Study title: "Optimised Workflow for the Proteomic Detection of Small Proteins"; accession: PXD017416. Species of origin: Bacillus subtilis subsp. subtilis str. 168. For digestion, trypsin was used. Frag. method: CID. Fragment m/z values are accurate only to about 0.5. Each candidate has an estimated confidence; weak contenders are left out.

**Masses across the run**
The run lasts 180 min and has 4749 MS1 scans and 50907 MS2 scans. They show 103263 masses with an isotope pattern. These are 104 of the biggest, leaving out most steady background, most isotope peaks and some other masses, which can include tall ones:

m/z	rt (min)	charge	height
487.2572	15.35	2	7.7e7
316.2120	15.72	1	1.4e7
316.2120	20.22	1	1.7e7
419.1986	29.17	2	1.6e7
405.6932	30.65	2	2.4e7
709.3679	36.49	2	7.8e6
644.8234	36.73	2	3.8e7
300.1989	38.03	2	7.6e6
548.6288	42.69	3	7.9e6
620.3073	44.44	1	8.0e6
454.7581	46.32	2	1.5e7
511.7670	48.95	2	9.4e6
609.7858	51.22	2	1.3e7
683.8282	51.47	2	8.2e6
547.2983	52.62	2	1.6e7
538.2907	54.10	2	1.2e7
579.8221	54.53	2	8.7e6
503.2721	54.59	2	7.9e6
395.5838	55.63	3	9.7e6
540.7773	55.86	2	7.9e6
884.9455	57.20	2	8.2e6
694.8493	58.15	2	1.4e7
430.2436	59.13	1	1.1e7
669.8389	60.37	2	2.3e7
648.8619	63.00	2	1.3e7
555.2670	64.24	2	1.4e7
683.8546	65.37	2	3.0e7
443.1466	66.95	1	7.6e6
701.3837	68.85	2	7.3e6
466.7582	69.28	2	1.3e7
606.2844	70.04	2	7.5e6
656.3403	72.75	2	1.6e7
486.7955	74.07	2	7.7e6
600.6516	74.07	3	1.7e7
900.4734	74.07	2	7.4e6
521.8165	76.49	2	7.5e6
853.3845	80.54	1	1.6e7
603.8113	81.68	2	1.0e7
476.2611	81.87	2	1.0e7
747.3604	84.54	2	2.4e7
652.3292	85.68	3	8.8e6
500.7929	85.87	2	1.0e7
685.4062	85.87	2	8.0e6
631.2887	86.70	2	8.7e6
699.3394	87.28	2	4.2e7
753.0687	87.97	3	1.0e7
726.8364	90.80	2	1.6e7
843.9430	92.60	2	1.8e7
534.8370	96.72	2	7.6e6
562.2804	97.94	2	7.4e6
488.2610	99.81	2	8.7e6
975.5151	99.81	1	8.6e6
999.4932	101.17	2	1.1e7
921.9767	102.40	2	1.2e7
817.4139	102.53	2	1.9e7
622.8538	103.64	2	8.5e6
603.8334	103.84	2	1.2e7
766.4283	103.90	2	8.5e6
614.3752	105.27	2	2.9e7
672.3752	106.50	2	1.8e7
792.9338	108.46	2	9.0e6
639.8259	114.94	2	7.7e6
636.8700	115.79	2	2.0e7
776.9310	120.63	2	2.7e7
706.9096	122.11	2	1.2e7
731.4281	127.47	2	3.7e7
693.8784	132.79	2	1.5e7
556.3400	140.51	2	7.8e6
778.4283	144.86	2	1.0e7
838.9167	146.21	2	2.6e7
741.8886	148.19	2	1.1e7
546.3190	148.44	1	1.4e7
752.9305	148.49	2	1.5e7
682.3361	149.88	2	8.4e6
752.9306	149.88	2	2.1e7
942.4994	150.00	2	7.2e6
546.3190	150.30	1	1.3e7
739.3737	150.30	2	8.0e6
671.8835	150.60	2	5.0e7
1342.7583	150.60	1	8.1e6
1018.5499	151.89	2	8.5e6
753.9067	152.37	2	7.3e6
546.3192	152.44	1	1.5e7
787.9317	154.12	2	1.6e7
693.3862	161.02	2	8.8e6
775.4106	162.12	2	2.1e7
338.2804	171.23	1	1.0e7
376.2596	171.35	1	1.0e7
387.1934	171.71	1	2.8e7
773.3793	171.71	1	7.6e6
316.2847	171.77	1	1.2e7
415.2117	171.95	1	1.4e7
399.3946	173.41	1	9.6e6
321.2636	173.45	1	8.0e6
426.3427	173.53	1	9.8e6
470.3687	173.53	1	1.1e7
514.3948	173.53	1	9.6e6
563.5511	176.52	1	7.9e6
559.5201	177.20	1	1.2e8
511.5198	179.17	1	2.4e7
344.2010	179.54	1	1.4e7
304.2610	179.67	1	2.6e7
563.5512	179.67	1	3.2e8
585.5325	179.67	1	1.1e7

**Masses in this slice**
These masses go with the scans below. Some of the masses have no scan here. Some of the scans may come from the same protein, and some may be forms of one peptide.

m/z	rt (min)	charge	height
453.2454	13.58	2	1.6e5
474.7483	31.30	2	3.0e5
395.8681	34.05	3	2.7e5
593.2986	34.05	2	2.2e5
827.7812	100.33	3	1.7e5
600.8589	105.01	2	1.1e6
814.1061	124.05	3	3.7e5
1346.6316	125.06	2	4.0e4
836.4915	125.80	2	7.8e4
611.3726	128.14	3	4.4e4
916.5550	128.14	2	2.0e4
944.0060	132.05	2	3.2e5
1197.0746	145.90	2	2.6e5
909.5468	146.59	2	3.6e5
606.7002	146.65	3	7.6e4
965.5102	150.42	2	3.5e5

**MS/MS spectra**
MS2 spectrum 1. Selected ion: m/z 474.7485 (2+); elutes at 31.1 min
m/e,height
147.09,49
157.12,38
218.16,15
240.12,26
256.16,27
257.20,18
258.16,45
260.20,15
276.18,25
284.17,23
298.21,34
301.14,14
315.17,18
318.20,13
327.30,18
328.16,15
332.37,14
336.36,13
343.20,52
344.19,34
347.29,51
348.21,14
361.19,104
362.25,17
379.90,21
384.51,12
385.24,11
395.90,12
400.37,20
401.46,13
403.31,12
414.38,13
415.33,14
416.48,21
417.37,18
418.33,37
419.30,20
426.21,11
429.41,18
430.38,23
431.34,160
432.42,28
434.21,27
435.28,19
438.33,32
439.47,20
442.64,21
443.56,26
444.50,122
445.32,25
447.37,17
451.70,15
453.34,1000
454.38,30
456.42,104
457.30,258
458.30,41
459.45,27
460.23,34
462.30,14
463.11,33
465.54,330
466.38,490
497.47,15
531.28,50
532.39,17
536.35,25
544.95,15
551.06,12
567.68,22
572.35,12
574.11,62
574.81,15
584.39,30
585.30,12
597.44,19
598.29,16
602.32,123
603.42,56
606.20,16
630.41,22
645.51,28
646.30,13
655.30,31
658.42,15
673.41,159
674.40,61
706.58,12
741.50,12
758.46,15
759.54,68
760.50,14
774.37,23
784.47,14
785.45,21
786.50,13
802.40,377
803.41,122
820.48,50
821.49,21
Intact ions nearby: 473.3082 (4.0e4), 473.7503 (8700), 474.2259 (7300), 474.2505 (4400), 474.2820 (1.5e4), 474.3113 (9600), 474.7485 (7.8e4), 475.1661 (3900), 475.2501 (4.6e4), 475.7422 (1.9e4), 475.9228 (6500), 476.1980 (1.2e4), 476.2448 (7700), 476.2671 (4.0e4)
Matched peaks: {"147.09": "y1", "276.18": "y2", "418.33": "b3", "434.21": "y4", "465.54": "p-H2O²⁺", "531.28": "y5", "532.39": "y5 isotope", "602.32": "y6 or b5", "655.30": "b6-H2O", "673.41": "b6", "674.40": "b6 isotope", "774.37": "a7", "785.45": "b7-NH3", "786.50": "b7-NH3 isotope", "802.40": "b7", "803.41": "b7 isotope"}
Ranked matches: {"[Carbamyl]-FRAPSAEK": "85%"}
Protein: Iron-sulfur cluster carrier protein (salA, P50863)

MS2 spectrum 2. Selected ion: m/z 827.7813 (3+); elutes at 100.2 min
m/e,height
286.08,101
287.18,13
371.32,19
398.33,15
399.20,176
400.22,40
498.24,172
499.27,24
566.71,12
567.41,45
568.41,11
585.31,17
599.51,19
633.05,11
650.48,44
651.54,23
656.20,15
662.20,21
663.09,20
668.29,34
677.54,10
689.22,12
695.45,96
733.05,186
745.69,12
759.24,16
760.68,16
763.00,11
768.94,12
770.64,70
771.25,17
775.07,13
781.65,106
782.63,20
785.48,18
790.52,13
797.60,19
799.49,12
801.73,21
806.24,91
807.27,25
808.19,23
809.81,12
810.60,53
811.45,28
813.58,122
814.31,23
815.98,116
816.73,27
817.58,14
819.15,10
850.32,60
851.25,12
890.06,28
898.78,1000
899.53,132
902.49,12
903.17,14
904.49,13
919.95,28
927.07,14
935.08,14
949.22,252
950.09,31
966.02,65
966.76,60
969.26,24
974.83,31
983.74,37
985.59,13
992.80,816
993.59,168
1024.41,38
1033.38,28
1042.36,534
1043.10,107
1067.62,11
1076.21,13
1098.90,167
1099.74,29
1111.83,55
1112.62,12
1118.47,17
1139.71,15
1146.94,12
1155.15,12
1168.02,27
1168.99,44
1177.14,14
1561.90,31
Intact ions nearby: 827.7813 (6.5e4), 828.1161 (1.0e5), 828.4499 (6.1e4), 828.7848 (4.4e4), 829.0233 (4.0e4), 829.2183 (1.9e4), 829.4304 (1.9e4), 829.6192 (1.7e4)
Matched peaks: {"286.08": "b2", "399.20": "b3", "400.22": "b3 isotope", "498.24": "b4", "499.27": "b4 isotope", "662.20": "y20³⁺", "668.29": "b6-H2O", "695.45": "b13-H2O²⁺ or y21³⁺", "733.05": "y15²⁺", "770.64": "y23³⁺", "781.65": "y16²⁺", "815.98": "b16-H2O²⁺", "850.32": "y17²⁺", "898.78": "y18²⁺", "949.22": "y19²⁺", "992.80": "y20²⁺", "1042.36": "y21²⁺", "1098.90": "y22²⁺", "1111.83": "b22²⁺", "1168.02": "b23²⁺", "1561.90": "y16"}
Ranked matches: {"[Carbamyl]-EIIVSTPHPTAAFVAARAGSMAIK": "90%"}
Protein: Iron-sulfur cluster carrier protein (salA, P50863)

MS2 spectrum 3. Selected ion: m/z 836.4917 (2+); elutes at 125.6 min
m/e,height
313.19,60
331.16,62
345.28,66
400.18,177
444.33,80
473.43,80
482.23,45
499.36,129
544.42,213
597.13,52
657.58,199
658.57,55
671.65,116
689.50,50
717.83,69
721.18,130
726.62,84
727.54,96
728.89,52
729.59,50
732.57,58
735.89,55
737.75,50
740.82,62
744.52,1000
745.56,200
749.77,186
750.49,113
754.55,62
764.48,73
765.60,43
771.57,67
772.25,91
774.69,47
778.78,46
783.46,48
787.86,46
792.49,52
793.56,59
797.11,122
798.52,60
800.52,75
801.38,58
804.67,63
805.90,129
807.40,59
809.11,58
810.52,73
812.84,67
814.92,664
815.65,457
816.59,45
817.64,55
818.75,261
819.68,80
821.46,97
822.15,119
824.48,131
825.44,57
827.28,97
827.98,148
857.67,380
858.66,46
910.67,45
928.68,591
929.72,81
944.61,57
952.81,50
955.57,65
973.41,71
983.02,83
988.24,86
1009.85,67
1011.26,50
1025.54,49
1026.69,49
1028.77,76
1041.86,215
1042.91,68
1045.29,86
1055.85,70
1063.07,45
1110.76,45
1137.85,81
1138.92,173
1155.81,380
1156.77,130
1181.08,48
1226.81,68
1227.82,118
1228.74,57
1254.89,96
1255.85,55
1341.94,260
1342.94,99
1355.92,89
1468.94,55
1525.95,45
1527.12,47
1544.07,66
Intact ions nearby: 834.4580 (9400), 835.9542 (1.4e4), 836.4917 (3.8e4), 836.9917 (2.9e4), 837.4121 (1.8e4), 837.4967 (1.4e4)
Matched peaks: {"313.19": "b3-H2O", "331.16": "b3", "400.18": "b4-H2O", "473.43": "y4", "499.36": "b5-H2O", "544.42": "y5", "657.58": "y6", "658.57": "y6 isotope", "671.65": "y13²⁺", "721.18": "y14²⁺", "727.54": "b7-NH3 or y7-NH3", "744.52": "b7 or y7", "771.57": "y15²⁺", "798.52": "b8-NH3", "815.65": "b8", "816.59": "b8 isotope", "857.67": "y8", "858.66": "y8 isotope", "928.68": "y9", "929.72": "y9 isotope", "1041.86": "y10", "1042.91": "y10 isotope", "1110.76": "b11-H2O", "1137.85": "y11-H2O", "1155.81": "y11", "1156.77": "y11 isotope", "1254.89": "y12", "1255.85": "y12 isotope", "1341.94": "y13", "1342.94": "y13 isotope", "1355.92": "b13", "1468.94": "b14", "1525.95": "b15", "1527.12": "b15 isotope"}
Ranked matches: {"[Carbamyl]-STVSVNLAISLARLGK": "85%"}
Protein: Iron-sulfur cluster carrier protein (salA, P50863)

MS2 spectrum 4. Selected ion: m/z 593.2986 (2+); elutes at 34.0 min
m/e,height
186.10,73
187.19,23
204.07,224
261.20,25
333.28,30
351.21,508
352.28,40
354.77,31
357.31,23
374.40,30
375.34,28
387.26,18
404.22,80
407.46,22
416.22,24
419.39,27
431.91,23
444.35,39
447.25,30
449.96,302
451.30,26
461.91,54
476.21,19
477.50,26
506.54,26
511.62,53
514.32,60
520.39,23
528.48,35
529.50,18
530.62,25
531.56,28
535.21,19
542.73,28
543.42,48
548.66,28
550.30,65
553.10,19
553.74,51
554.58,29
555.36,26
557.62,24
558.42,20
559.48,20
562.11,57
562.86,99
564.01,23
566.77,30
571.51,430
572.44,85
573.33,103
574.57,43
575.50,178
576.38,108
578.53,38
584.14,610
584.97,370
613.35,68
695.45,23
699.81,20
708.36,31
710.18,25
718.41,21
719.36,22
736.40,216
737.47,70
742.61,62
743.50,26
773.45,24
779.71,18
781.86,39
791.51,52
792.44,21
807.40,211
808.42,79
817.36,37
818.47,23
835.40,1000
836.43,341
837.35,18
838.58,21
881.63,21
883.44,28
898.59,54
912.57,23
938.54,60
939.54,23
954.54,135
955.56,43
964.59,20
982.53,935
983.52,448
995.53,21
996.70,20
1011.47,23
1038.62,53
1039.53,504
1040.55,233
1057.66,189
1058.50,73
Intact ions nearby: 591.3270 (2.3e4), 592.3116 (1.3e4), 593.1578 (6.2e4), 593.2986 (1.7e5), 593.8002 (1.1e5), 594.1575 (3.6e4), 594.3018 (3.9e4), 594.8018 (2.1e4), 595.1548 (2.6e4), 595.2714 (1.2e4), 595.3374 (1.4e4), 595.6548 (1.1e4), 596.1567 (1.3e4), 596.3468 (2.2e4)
Matched peaks: {"186.10": "y2-H2O", "204.07": "y2", "351.21": "y3", "352.28": "y3 isotope", "416.22": "a4", "444.35": "b4", "449.96": "y7²⁺", "573.33": "b5", "584.14": "p-H2O²⁺", "613.35": "y5", "708.36": "a6", "718.41": "b6-H2O", "719.36": "b6-NH3", "736.40": "b6", "737.47": "b6 isotope", "807.40": "a7", "817.36": "b7-H2O", "835.40": "b7", "836.43": "b7 isotope", "898.59": "y7", "954.54": "a8", "982.53": "b8", "983.52": "b8 isotope", "1039.53": "b9", "1040.55": "b9 isotope"}
Ranked matches: {"TGEREYVFGK": "99%"}
Protein: Iron-sulfur cluster carrier protein (salA, P50863)

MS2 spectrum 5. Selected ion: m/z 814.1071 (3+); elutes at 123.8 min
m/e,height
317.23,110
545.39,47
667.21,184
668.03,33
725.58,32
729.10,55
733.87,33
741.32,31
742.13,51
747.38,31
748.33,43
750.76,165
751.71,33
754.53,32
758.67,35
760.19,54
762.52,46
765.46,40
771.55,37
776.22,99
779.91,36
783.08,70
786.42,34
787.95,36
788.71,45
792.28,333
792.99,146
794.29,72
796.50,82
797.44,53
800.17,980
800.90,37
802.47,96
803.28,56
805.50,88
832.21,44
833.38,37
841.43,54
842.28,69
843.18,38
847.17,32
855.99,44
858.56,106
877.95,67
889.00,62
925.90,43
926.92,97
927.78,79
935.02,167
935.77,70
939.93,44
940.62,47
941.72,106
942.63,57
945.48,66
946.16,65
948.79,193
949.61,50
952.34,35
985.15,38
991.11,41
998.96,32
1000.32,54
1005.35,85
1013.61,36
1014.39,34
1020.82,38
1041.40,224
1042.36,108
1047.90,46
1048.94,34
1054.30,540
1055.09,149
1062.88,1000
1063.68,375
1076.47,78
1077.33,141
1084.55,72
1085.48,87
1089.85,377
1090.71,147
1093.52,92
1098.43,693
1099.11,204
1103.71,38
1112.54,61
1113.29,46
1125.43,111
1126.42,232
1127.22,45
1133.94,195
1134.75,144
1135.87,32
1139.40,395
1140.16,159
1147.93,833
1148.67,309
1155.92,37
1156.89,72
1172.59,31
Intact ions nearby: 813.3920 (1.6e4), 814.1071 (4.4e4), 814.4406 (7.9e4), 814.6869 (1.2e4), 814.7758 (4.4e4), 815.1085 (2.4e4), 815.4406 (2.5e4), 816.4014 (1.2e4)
Matched peaks: {"317.23": "y3", "545.39": "y5", "667.21": "y17³⁺", "750.76": "b12²⁺", "792.28": "y14²⁺", "858.56": "b7", "935.02": "y16²⁺", "941.72": "y9", "942.63": "y9 isotope", "948.79": "b16²⁺", "1005.35": "b17²⁺", "1062.88": "b18²⁺", "1085.48": "b9-NH3", "1093.52": "y19²⁺", "1098.43": "b19²⁺", "1147.93": "b20²⁺"}
Ranked matches: {"[Carbamyl]-LVGEMREPFLQRPLGELDAVK": "80%"}
Protein: Iron-sulfur cluster carrier protein (salA, P50863), if the peptide is right

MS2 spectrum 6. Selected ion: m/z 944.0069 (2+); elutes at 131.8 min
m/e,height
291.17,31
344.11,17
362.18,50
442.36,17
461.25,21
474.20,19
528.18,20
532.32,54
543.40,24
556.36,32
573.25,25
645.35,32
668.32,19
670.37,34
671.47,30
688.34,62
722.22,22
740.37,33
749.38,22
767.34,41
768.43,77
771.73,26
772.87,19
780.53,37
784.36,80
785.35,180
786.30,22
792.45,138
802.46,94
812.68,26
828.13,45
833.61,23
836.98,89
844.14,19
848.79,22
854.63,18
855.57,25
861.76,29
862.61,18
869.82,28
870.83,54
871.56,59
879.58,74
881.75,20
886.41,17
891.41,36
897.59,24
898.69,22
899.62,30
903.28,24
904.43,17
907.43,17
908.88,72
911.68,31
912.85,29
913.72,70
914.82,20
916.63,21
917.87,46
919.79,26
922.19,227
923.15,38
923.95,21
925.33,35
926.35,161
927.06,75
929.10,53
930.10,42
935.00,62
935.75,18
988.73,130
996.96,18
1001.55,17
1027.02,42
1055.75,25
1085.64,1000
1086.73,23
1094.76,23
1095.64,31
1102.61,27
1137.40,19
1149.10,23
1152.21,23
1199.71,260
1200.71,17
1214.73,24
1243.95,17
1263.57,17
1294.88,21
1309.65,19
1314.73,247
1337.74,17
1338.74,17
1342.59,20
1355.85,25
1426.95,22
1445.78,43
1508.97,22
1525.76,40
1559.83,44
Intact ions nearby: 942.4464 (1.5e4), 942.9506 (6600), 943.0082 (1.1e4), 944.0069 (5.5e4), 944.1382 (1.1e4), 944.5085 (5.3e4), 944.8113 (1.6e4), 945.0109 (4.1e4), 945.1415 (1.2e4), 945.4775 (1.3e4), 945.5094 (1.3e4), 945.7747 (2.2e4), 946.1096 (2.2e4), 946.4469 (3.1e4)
Matched peaks: {"291.17": "y3", "362.18": "y4", "461.25": "y5", "532.32": "y6", "543.40": "y11²⁺", "556.36": "b5-NH3", "573.25": "b5", "645.35": "y7", "670.37": "b6-H2O", "688.34": "b6", "784.36": "b7-H2O", "785.35": "b7-NH3", "786.30": "b7-NH3 isotope", "792.45": "y8", "802.46": "b7", "836.98": "y16²⁺", "935.00": "p-H2O²⁺", "988.73": "y10", "1085.64": "y11", "1086.73": "y11 isotope", "1095.64": "b10", "1199.71": "y12", "1200.71": "y12 isotope", "1314.73": "y13", "1337.74": "b12-H2O", "1355.85": "b12", "1445.78": "y14", "1525.76": "b14", "1559.83": "y15"}
Ranked matches: {"TLLNMDNPPVFLAVASGK": "99%"}
Protein: Iron-sulfur cluster carrier protein (salA, P50863)

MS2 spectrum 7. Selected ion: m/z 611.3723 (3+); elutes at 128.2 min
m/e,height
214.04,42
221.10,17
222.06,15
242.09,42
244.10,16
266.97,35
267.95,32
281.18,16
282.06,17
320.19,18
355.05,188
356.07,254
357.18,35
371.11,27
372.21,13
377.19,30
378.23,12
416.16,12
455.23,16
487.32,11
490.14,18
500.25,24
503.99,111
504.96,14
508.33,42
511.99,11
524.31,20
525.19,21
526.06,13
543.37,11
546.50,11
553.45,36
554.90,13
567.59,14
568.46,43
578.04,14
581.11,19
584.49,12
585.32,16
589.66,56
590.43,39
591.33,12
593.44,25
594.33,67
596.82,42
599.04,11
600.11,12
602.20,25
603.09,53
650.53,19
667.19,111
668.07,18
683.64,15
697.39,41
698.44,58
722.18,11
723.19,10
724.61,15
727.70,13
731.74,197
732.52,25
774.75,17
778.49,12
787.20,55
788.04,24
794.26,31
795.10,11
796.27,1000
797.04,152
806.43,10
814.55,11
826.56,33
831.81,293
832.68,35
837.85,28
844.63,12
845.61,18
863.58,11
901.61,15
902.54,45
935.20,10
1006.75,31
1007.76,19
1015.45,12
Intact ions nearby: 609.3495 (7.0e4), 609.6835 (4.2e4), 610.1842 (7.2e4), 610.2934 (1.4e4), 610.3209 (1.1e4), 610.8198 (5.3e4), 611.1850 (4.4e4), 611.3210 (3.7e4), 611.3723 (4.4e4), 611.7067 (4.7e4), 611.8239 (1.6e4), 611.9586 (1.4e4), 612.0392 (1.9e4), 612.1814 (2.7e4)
Matched peaks: {"214.04": "a2", "371.11": "b3", "500.25": "b4", "503.99": "y9²⁺", "553.45": "y10²⁺", "667.19": "y12²⁺", "731.74": "y13²⁺", "796.27": "y14²⁺ or y7", "826.56": "b7", "831.81": "y15²⁺", "1006.75": "y9", "1007.76": "y9 isotope"}
Ranked matches: {"[Carbamidomethyl]-LAEELNVPLLGRIPLK": "85%"}
Protein: Iron-sulfur cluster carrier protein (salA, P50863)

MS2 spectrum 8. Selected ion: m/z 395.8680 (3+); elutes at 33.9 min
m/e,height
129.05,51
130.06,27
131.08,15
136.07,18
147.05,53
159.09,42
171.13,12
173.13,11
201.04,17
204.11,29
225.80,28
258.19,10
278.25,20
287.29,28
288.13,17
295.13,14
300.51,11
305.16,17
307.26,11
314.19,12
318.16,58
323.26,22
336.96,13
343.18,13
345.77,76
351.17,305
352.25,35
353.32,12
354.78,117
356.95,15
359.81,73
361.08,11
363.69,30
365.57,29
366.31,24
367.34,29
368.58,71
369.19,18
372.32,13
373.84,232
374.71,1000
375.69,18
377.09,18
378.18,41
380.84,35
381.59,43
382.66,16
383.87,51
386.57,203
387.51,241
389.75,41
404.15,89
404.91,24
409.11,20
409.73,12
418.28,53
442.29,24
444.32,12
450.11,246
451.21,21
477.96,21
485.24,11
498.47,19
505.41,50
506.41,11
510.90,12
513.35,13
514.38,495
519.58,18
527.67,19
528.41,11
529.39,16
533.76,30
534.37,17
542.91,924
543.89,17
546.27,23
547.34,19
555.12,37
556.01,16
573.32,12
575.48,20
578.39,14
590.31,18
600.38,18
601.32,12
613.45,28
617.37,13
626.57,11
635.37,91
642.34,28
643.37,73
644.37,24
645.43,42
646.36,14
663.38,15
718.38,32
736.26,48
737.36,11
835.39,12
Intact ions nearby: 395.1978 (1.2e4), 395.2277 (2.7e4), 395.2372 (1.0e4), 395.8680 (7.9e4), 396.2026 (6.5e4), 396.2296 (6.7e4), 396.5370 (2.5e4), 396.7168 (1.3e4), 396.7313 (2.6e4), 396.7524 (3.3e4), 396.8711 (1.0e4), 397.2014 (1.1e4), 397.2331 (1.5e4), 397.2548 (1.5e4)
The same neutral mass as scan 4, at another charge and at about the same time. Shared peaks include that scan's b6, y2 and y3.
Matched peaks: {"129.05": "y1-H2O", "147.05": "y1", "159.09": "b2", "204.11": "y2", "351.17": "y3", "352.25": "y3 isotope", "368.58": "b6²⁺", "418.28": "b7²⁺", "450.11": "y4 or y7²⁺", "514.38": "y8²⁺", "542.91": "y9²⁺", "736.26": "b6", "737.36": "b6 isotope"}
Ranked matches: {"TGEREYVFGK": "99%"}
Protein: Iron-sulfur cluster carrier protein (salA, P50863)

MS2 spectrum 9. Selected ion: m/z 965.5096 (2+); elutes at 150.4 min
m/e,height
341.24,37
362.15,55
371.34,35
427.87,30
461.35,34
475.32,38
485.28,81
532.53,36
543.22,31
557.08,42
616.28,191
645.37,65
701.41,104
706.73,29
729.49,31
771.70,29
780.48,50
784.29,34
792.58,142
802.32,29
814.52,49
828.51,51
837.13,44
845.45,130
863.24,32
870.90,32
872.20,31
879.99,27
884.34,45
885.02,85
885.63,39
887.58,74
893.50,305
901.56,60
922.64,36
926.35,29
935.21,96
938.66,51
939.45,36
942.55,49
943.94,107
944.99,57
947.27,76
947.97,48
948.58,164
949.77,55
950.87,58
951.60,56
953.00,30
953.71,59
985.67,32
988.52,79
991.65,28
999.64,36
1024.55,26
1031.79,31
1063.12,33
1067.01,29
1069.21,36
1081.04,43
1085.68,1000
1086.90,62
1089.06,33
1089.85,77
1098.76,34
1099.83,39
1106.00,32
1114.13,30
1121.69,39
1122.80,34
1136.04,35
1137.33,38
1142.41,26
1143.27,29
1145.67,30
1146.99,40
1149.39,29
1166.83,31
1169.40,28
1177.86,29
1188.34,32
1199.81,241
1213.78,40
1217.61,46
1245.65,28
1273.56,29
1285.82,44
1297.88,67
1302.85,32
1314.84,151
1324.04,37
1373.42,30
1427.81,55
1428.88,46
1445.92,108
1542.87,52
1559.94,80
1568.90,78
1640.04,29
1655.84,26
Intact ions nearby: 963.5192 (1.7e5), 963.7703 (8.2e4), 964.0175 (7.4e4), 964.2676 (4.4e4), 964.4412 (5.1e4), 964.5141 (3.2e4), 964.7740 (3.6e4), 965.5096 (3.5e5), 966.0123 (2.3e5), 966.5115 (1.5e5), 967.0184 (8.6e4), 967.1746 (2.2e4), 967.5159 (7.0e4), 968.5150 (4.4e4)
Against scan 6, the neutral mass is about 43.01 Da heavier. The peaks in common include scan 6's y6, y7, y8, y11, y12, y13, y14 and y15. Moved by the same mass: scan 6's b5 to 616.28, b7 to 845.45, b14 to 1568.90.
Matched peaks: {"362.15": "y4", "371.34": "b3", "461.35": "y5", "485.28": "b4", "532.53": "y6", "616.28": "b5", "645.37": "y7", "792.58": "y8", "828.51": "b7-NH3", "845.45": "b7", "893.50": "y17²⁺", "942.55": "b8", "1085.68": "y11", "1121.69": "b10-NH3", "1122.80": "b10-NH3 isotope", "1199.81": "y12", "1285.82": "b11", "1314.84": "y13", "1427.81": "y14-H2O", "1445.92": "y14", "1542.87": "y15-NH3", "1559.94": "y15", "1568.90": "b14", "1640.04": "b15"}
Ranked matches: {"[Carbamyl]-TLLNMDNPPVFLAVASGK": "85%"}
Protein: Iron-sulfur cluster carrier protein (salA, P50863)

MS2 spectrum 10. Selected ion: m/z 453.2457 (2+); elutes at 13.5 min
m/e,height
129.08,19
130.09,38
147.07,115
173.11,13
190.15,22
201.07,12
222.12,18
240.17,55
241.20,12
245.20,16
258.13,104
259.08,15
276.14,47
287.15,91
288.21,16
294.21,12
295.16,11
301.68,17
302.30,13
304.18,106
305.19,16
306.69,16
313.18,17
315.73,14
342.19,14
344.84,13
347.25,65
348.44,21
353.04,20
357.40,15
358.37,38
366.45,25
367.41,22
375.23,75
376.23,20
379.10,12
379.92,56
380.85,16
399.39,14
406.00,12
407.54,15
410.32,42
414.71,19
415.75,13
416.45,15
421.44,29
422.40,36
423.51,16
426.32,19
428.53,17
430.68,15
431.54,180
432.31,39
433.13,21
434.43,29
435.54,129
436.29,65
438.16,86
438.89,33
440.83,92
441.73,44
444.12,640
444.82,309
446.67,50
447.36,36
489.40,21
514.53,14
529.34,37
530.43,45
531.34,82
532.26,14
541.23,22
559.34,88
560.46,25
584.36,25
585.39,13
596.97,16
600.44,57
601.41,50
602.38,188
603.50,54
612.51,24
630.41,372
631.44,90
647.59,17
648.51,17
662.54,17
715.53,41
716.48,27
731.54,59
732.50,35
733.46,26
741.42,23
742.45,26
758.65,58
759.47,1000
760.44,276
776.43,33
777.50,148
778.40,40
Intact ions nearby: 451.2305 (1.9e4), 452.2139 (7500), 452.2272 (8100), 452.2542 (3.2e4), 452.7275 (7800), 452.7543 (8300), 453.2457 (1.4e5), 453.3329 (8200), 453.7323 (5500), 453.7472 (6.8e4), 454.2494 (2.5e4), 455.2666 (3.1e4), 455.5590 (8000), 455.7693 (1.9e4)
Compared with scan 1, this peptide measures about 43.01 Da lighter. Recurring here: scan 1's y1 and y5. Shifted by that mass: scan 1's b3 to 375.23, b6 to 630.41, b7 to 759.47.
Matched peaks: {"130.09": "y1-NH3", "147.07": "y1", "258.13": "y2-H2O", "287.15": "b2-NH3", "304.18": "b2", "375.23": "b3", "376.23": "b3 isotope", "444.12": "p-H2O²⁺", "531.34": "y5", "532.26": "y5 isotope", "559.34": "b5", "560.46": "b5 isotope", "584.36": "y6-H2O", "602.38": "y6", "603.50": "y6 isotope", "630.41": "b6", "631.44": "b6 isotope", "742.45": "b7-NH3", "759.47": "b7", "760.44": "b7 isotope"}
Ranked matches: {"FRAPSAEK": "99%"}
Protein: Iron-sulfur cluster carrier protein (salA, P50863)

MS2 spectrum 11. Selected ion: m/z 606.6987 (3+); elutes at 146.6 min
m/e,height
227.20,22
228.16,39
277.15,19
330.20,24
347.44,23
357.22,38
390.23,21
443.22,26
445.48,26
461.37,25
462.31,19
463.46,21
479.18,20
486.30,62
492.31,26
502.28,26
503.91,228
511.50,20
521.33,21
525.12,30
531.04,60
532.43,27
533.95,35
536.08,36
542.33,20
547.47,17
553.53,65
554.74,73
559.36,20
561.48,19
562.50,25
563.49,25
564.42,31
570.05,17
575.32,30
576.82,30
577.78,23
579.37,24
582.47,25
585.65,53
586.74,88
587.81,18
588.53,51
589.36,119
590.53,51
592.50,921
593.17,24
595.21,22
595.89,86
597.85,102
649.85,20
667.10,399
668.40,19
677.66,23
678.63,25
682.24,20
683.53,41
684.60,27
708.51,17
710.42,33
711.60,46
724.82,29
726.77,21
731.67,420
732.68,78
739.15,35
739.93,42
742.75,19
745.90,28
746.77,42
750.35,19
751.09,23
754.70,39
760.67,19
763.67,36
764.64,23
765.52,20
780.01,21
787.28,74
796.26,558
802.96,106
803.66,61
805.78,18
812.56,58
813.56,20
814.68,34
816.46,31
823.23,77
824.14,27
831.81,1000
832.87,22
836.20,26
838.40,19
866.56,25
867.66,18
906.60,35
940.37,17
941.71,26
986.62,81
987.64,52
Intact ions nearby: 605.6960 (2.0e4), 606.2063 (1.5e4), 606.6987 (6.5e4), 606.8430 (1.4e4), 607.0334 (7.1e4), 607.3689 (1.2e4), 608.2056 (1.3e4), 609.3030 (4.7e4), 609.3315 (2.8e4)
Against scan 7, the neutral mass is about 14.02 Da lighter. Recurring here: scan 7's y9²⁺, y12²⁺ and y15²⁺. Moved by the same mass: that scan's b4 to 486.30, b7 to 812.56.
Matched peaks: {"228.16": "b2", "486.30": "b4", "503.91": "y9²⁺", "667.10": "y12²⁺", "683.53": "y6", "731.67": "y13²⁺ or b13²⁺", "796.26": "y14²⁺", "812.56": "b7", "813.56": "b7 isotope", "831.81": "y15²⁺"}
Ranked matches: {"[Carbamyl]-LAEELNVPLLGRIPLK": "85%"}
Protein: Iron-sulfur cluster carrier protein (salA, P50863)

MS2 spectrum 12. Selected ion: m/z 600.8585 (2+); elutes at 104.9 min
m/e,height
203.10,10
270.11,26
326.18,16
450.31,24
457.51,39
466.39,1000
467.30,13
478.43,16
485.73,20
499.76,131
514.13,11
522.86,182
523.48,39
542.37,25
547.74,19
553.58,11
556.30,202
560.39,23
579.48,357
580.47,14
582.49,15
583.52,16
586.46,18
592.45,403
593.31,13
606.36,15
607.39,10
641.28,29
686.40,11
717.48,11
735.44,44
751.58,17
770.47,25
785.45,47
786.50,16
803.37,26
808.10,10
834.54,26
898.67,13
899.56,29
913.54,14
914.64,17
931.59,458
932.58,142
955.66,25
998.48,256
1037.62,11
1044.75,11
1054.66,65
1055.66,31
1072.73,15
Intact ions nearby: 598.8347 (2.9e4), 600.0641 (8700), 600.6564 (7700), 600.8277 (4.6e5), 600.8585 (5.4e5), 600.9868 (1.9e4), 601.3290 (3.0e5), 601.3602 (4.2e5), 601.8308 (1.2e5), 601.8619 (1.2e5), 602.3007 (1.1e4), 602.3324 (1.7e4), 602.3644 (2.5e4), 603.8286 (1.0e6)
Matched peaks: {"270.11": "b2", "450.31": "y4", "457.51": "y8-H2O²⁺", "466.39": "b4", "467.30": "b4 isotope", "522.86": "y9²⁺", "735.44": "y6", "834.54": "y7", "931.59": "y8", "932.58": "y8 isotope", "955.66": "b8", "1054.66": "b9", "1055.66": "b9 isotope"}
Ranked matches: {"[Carbamyl]-LLPVERFGVK": "90%"}
Protein: Iron-sulfur cluster carrier protein (salA, P50863)

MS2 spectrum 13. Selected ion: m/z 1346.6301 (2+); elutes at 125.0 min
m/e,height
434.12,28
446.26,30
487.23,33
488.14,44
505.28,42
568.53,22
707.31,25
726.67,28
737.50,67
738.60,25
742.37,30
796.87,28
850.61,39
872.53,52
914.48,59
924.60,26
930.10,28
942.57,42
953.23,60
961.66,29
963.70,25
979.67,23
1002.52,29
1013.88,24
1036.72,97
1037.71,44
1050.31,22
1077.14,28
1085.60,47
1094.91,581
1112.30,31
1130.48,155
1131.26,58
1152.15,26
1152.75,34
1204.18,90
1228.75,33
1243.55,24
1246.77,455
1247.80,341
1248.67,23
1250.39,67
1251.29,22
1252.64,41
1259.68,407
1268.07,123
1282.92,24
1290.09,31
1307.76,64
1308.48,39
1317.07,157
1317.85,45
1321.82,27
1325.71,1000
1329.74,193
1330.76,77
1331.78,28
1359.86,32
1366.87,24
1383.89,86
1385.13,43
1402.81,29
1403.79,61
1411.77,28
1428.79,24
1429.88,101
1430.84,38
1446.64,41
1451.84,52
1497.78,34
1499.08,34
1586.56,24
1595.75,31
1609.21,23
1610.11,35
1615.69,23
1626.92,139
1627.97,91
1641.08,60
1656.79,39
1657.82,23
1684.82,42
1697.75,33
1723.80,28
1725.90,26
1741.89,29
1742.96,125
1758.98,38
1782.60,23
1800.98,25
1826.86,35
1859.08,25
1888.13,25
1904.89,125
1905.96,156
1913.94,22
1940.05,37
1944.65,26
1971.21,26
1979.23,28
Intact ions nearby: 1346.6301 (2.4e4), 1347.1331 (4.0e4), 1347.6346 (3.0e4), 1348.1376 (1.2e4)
Matched peaks: {"446.26": "y4", "487.23": "b4-H2O", "505.28": "b4", "737.50": "y6", "738.60": "y6 isotope", "850.61": "y7", "961.66": "y8-H2O", "979.67": "y8", "1036.72": "y9", "1037.71": "y9 isotope", "1094.91": "y19²⁺", "1130.48": "y20²⁺", "1228.75": "y11-H2O", "1246.77": "y11", "1247.80": "y11 isotope", "1268.07": "y22²⁺", "1366.87": "y12-NH3", "1383.89": "y12", "1446.64": "b12", "1497.78": "y13", "1626.92": "y14", "1627.97": "y14 isotope", "1656.79": "b14", "1657.82": "b14 isotope", "1741.89": "y15", "1904.89": "y16", "1905.96": "y16 isotope"}
Ranked matches: {"[Carbamyl]-DQFAPSVYDENHPIGEIYQDIAK": "80%"}
Protein: Iron-sulfur cluster carrier protein (salA, P50863), if the peptide is right

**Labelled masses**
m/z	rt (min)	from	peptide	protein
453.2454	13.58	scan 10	FRAPSAEK	salA
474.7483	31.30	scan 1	[Carbamyl]-FRAPSAEK	salA
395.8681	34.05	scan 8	TGEREYVFGK	salA
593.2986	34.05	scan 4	TGEREYVFGK	salA
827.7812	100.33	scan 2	[Carbamyl]-EIIVSTPHPTAAFVAARAGSMAIK	salA
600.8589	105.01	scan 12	[Carbamyl]-LLPVERFGVK	salA
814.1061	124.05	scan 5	[Carbamyl]-LVGEMREPFLQRPLGELDAVK (uncertain)	salA, if the peptide is right
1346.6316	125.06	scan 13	[Carbamyl]-DQFAPSVYDENHPIGEIYQDIAK (uncertain)	salA, if the peptide is right
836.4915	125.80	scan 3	[Carbamyl]-STVSVNLAISLARLGK	salA
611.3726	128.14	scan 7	[Carbamidomethyl]-LAEELNVPLLGRIPLK	salA
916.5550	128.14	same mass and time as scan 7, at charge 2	[Carbamidomethyl]-LAEELNVPLLGRIPLK	salA
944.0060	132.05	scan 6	TLLNMDNPPVFLAVASGK	salA
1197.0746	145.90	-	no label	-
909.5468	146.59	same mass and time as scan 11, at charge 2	[Carbamyl]-LAEELNVPLLGRIPLK	salA
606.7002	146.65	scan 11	[Carbamyl]-LAEELNVPLLGRIPLK	salA
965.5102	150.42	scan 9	[Carbamyl]-TLLNMDNPPVFLAVASGK	salA

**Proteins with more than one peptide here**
- Scans 1, 2, 3, 4, 6, 7, 8, 9, 10, 11 and 12: 7 peptides of Iron-sulfur cluster carrier protein (salA, P50863). These scans cover residues 89-96, 98-115, 121-136, 167-176, 240-263, 283-292 and 298-313 of its 352 residues. Scans 5 and 13 may belong here too.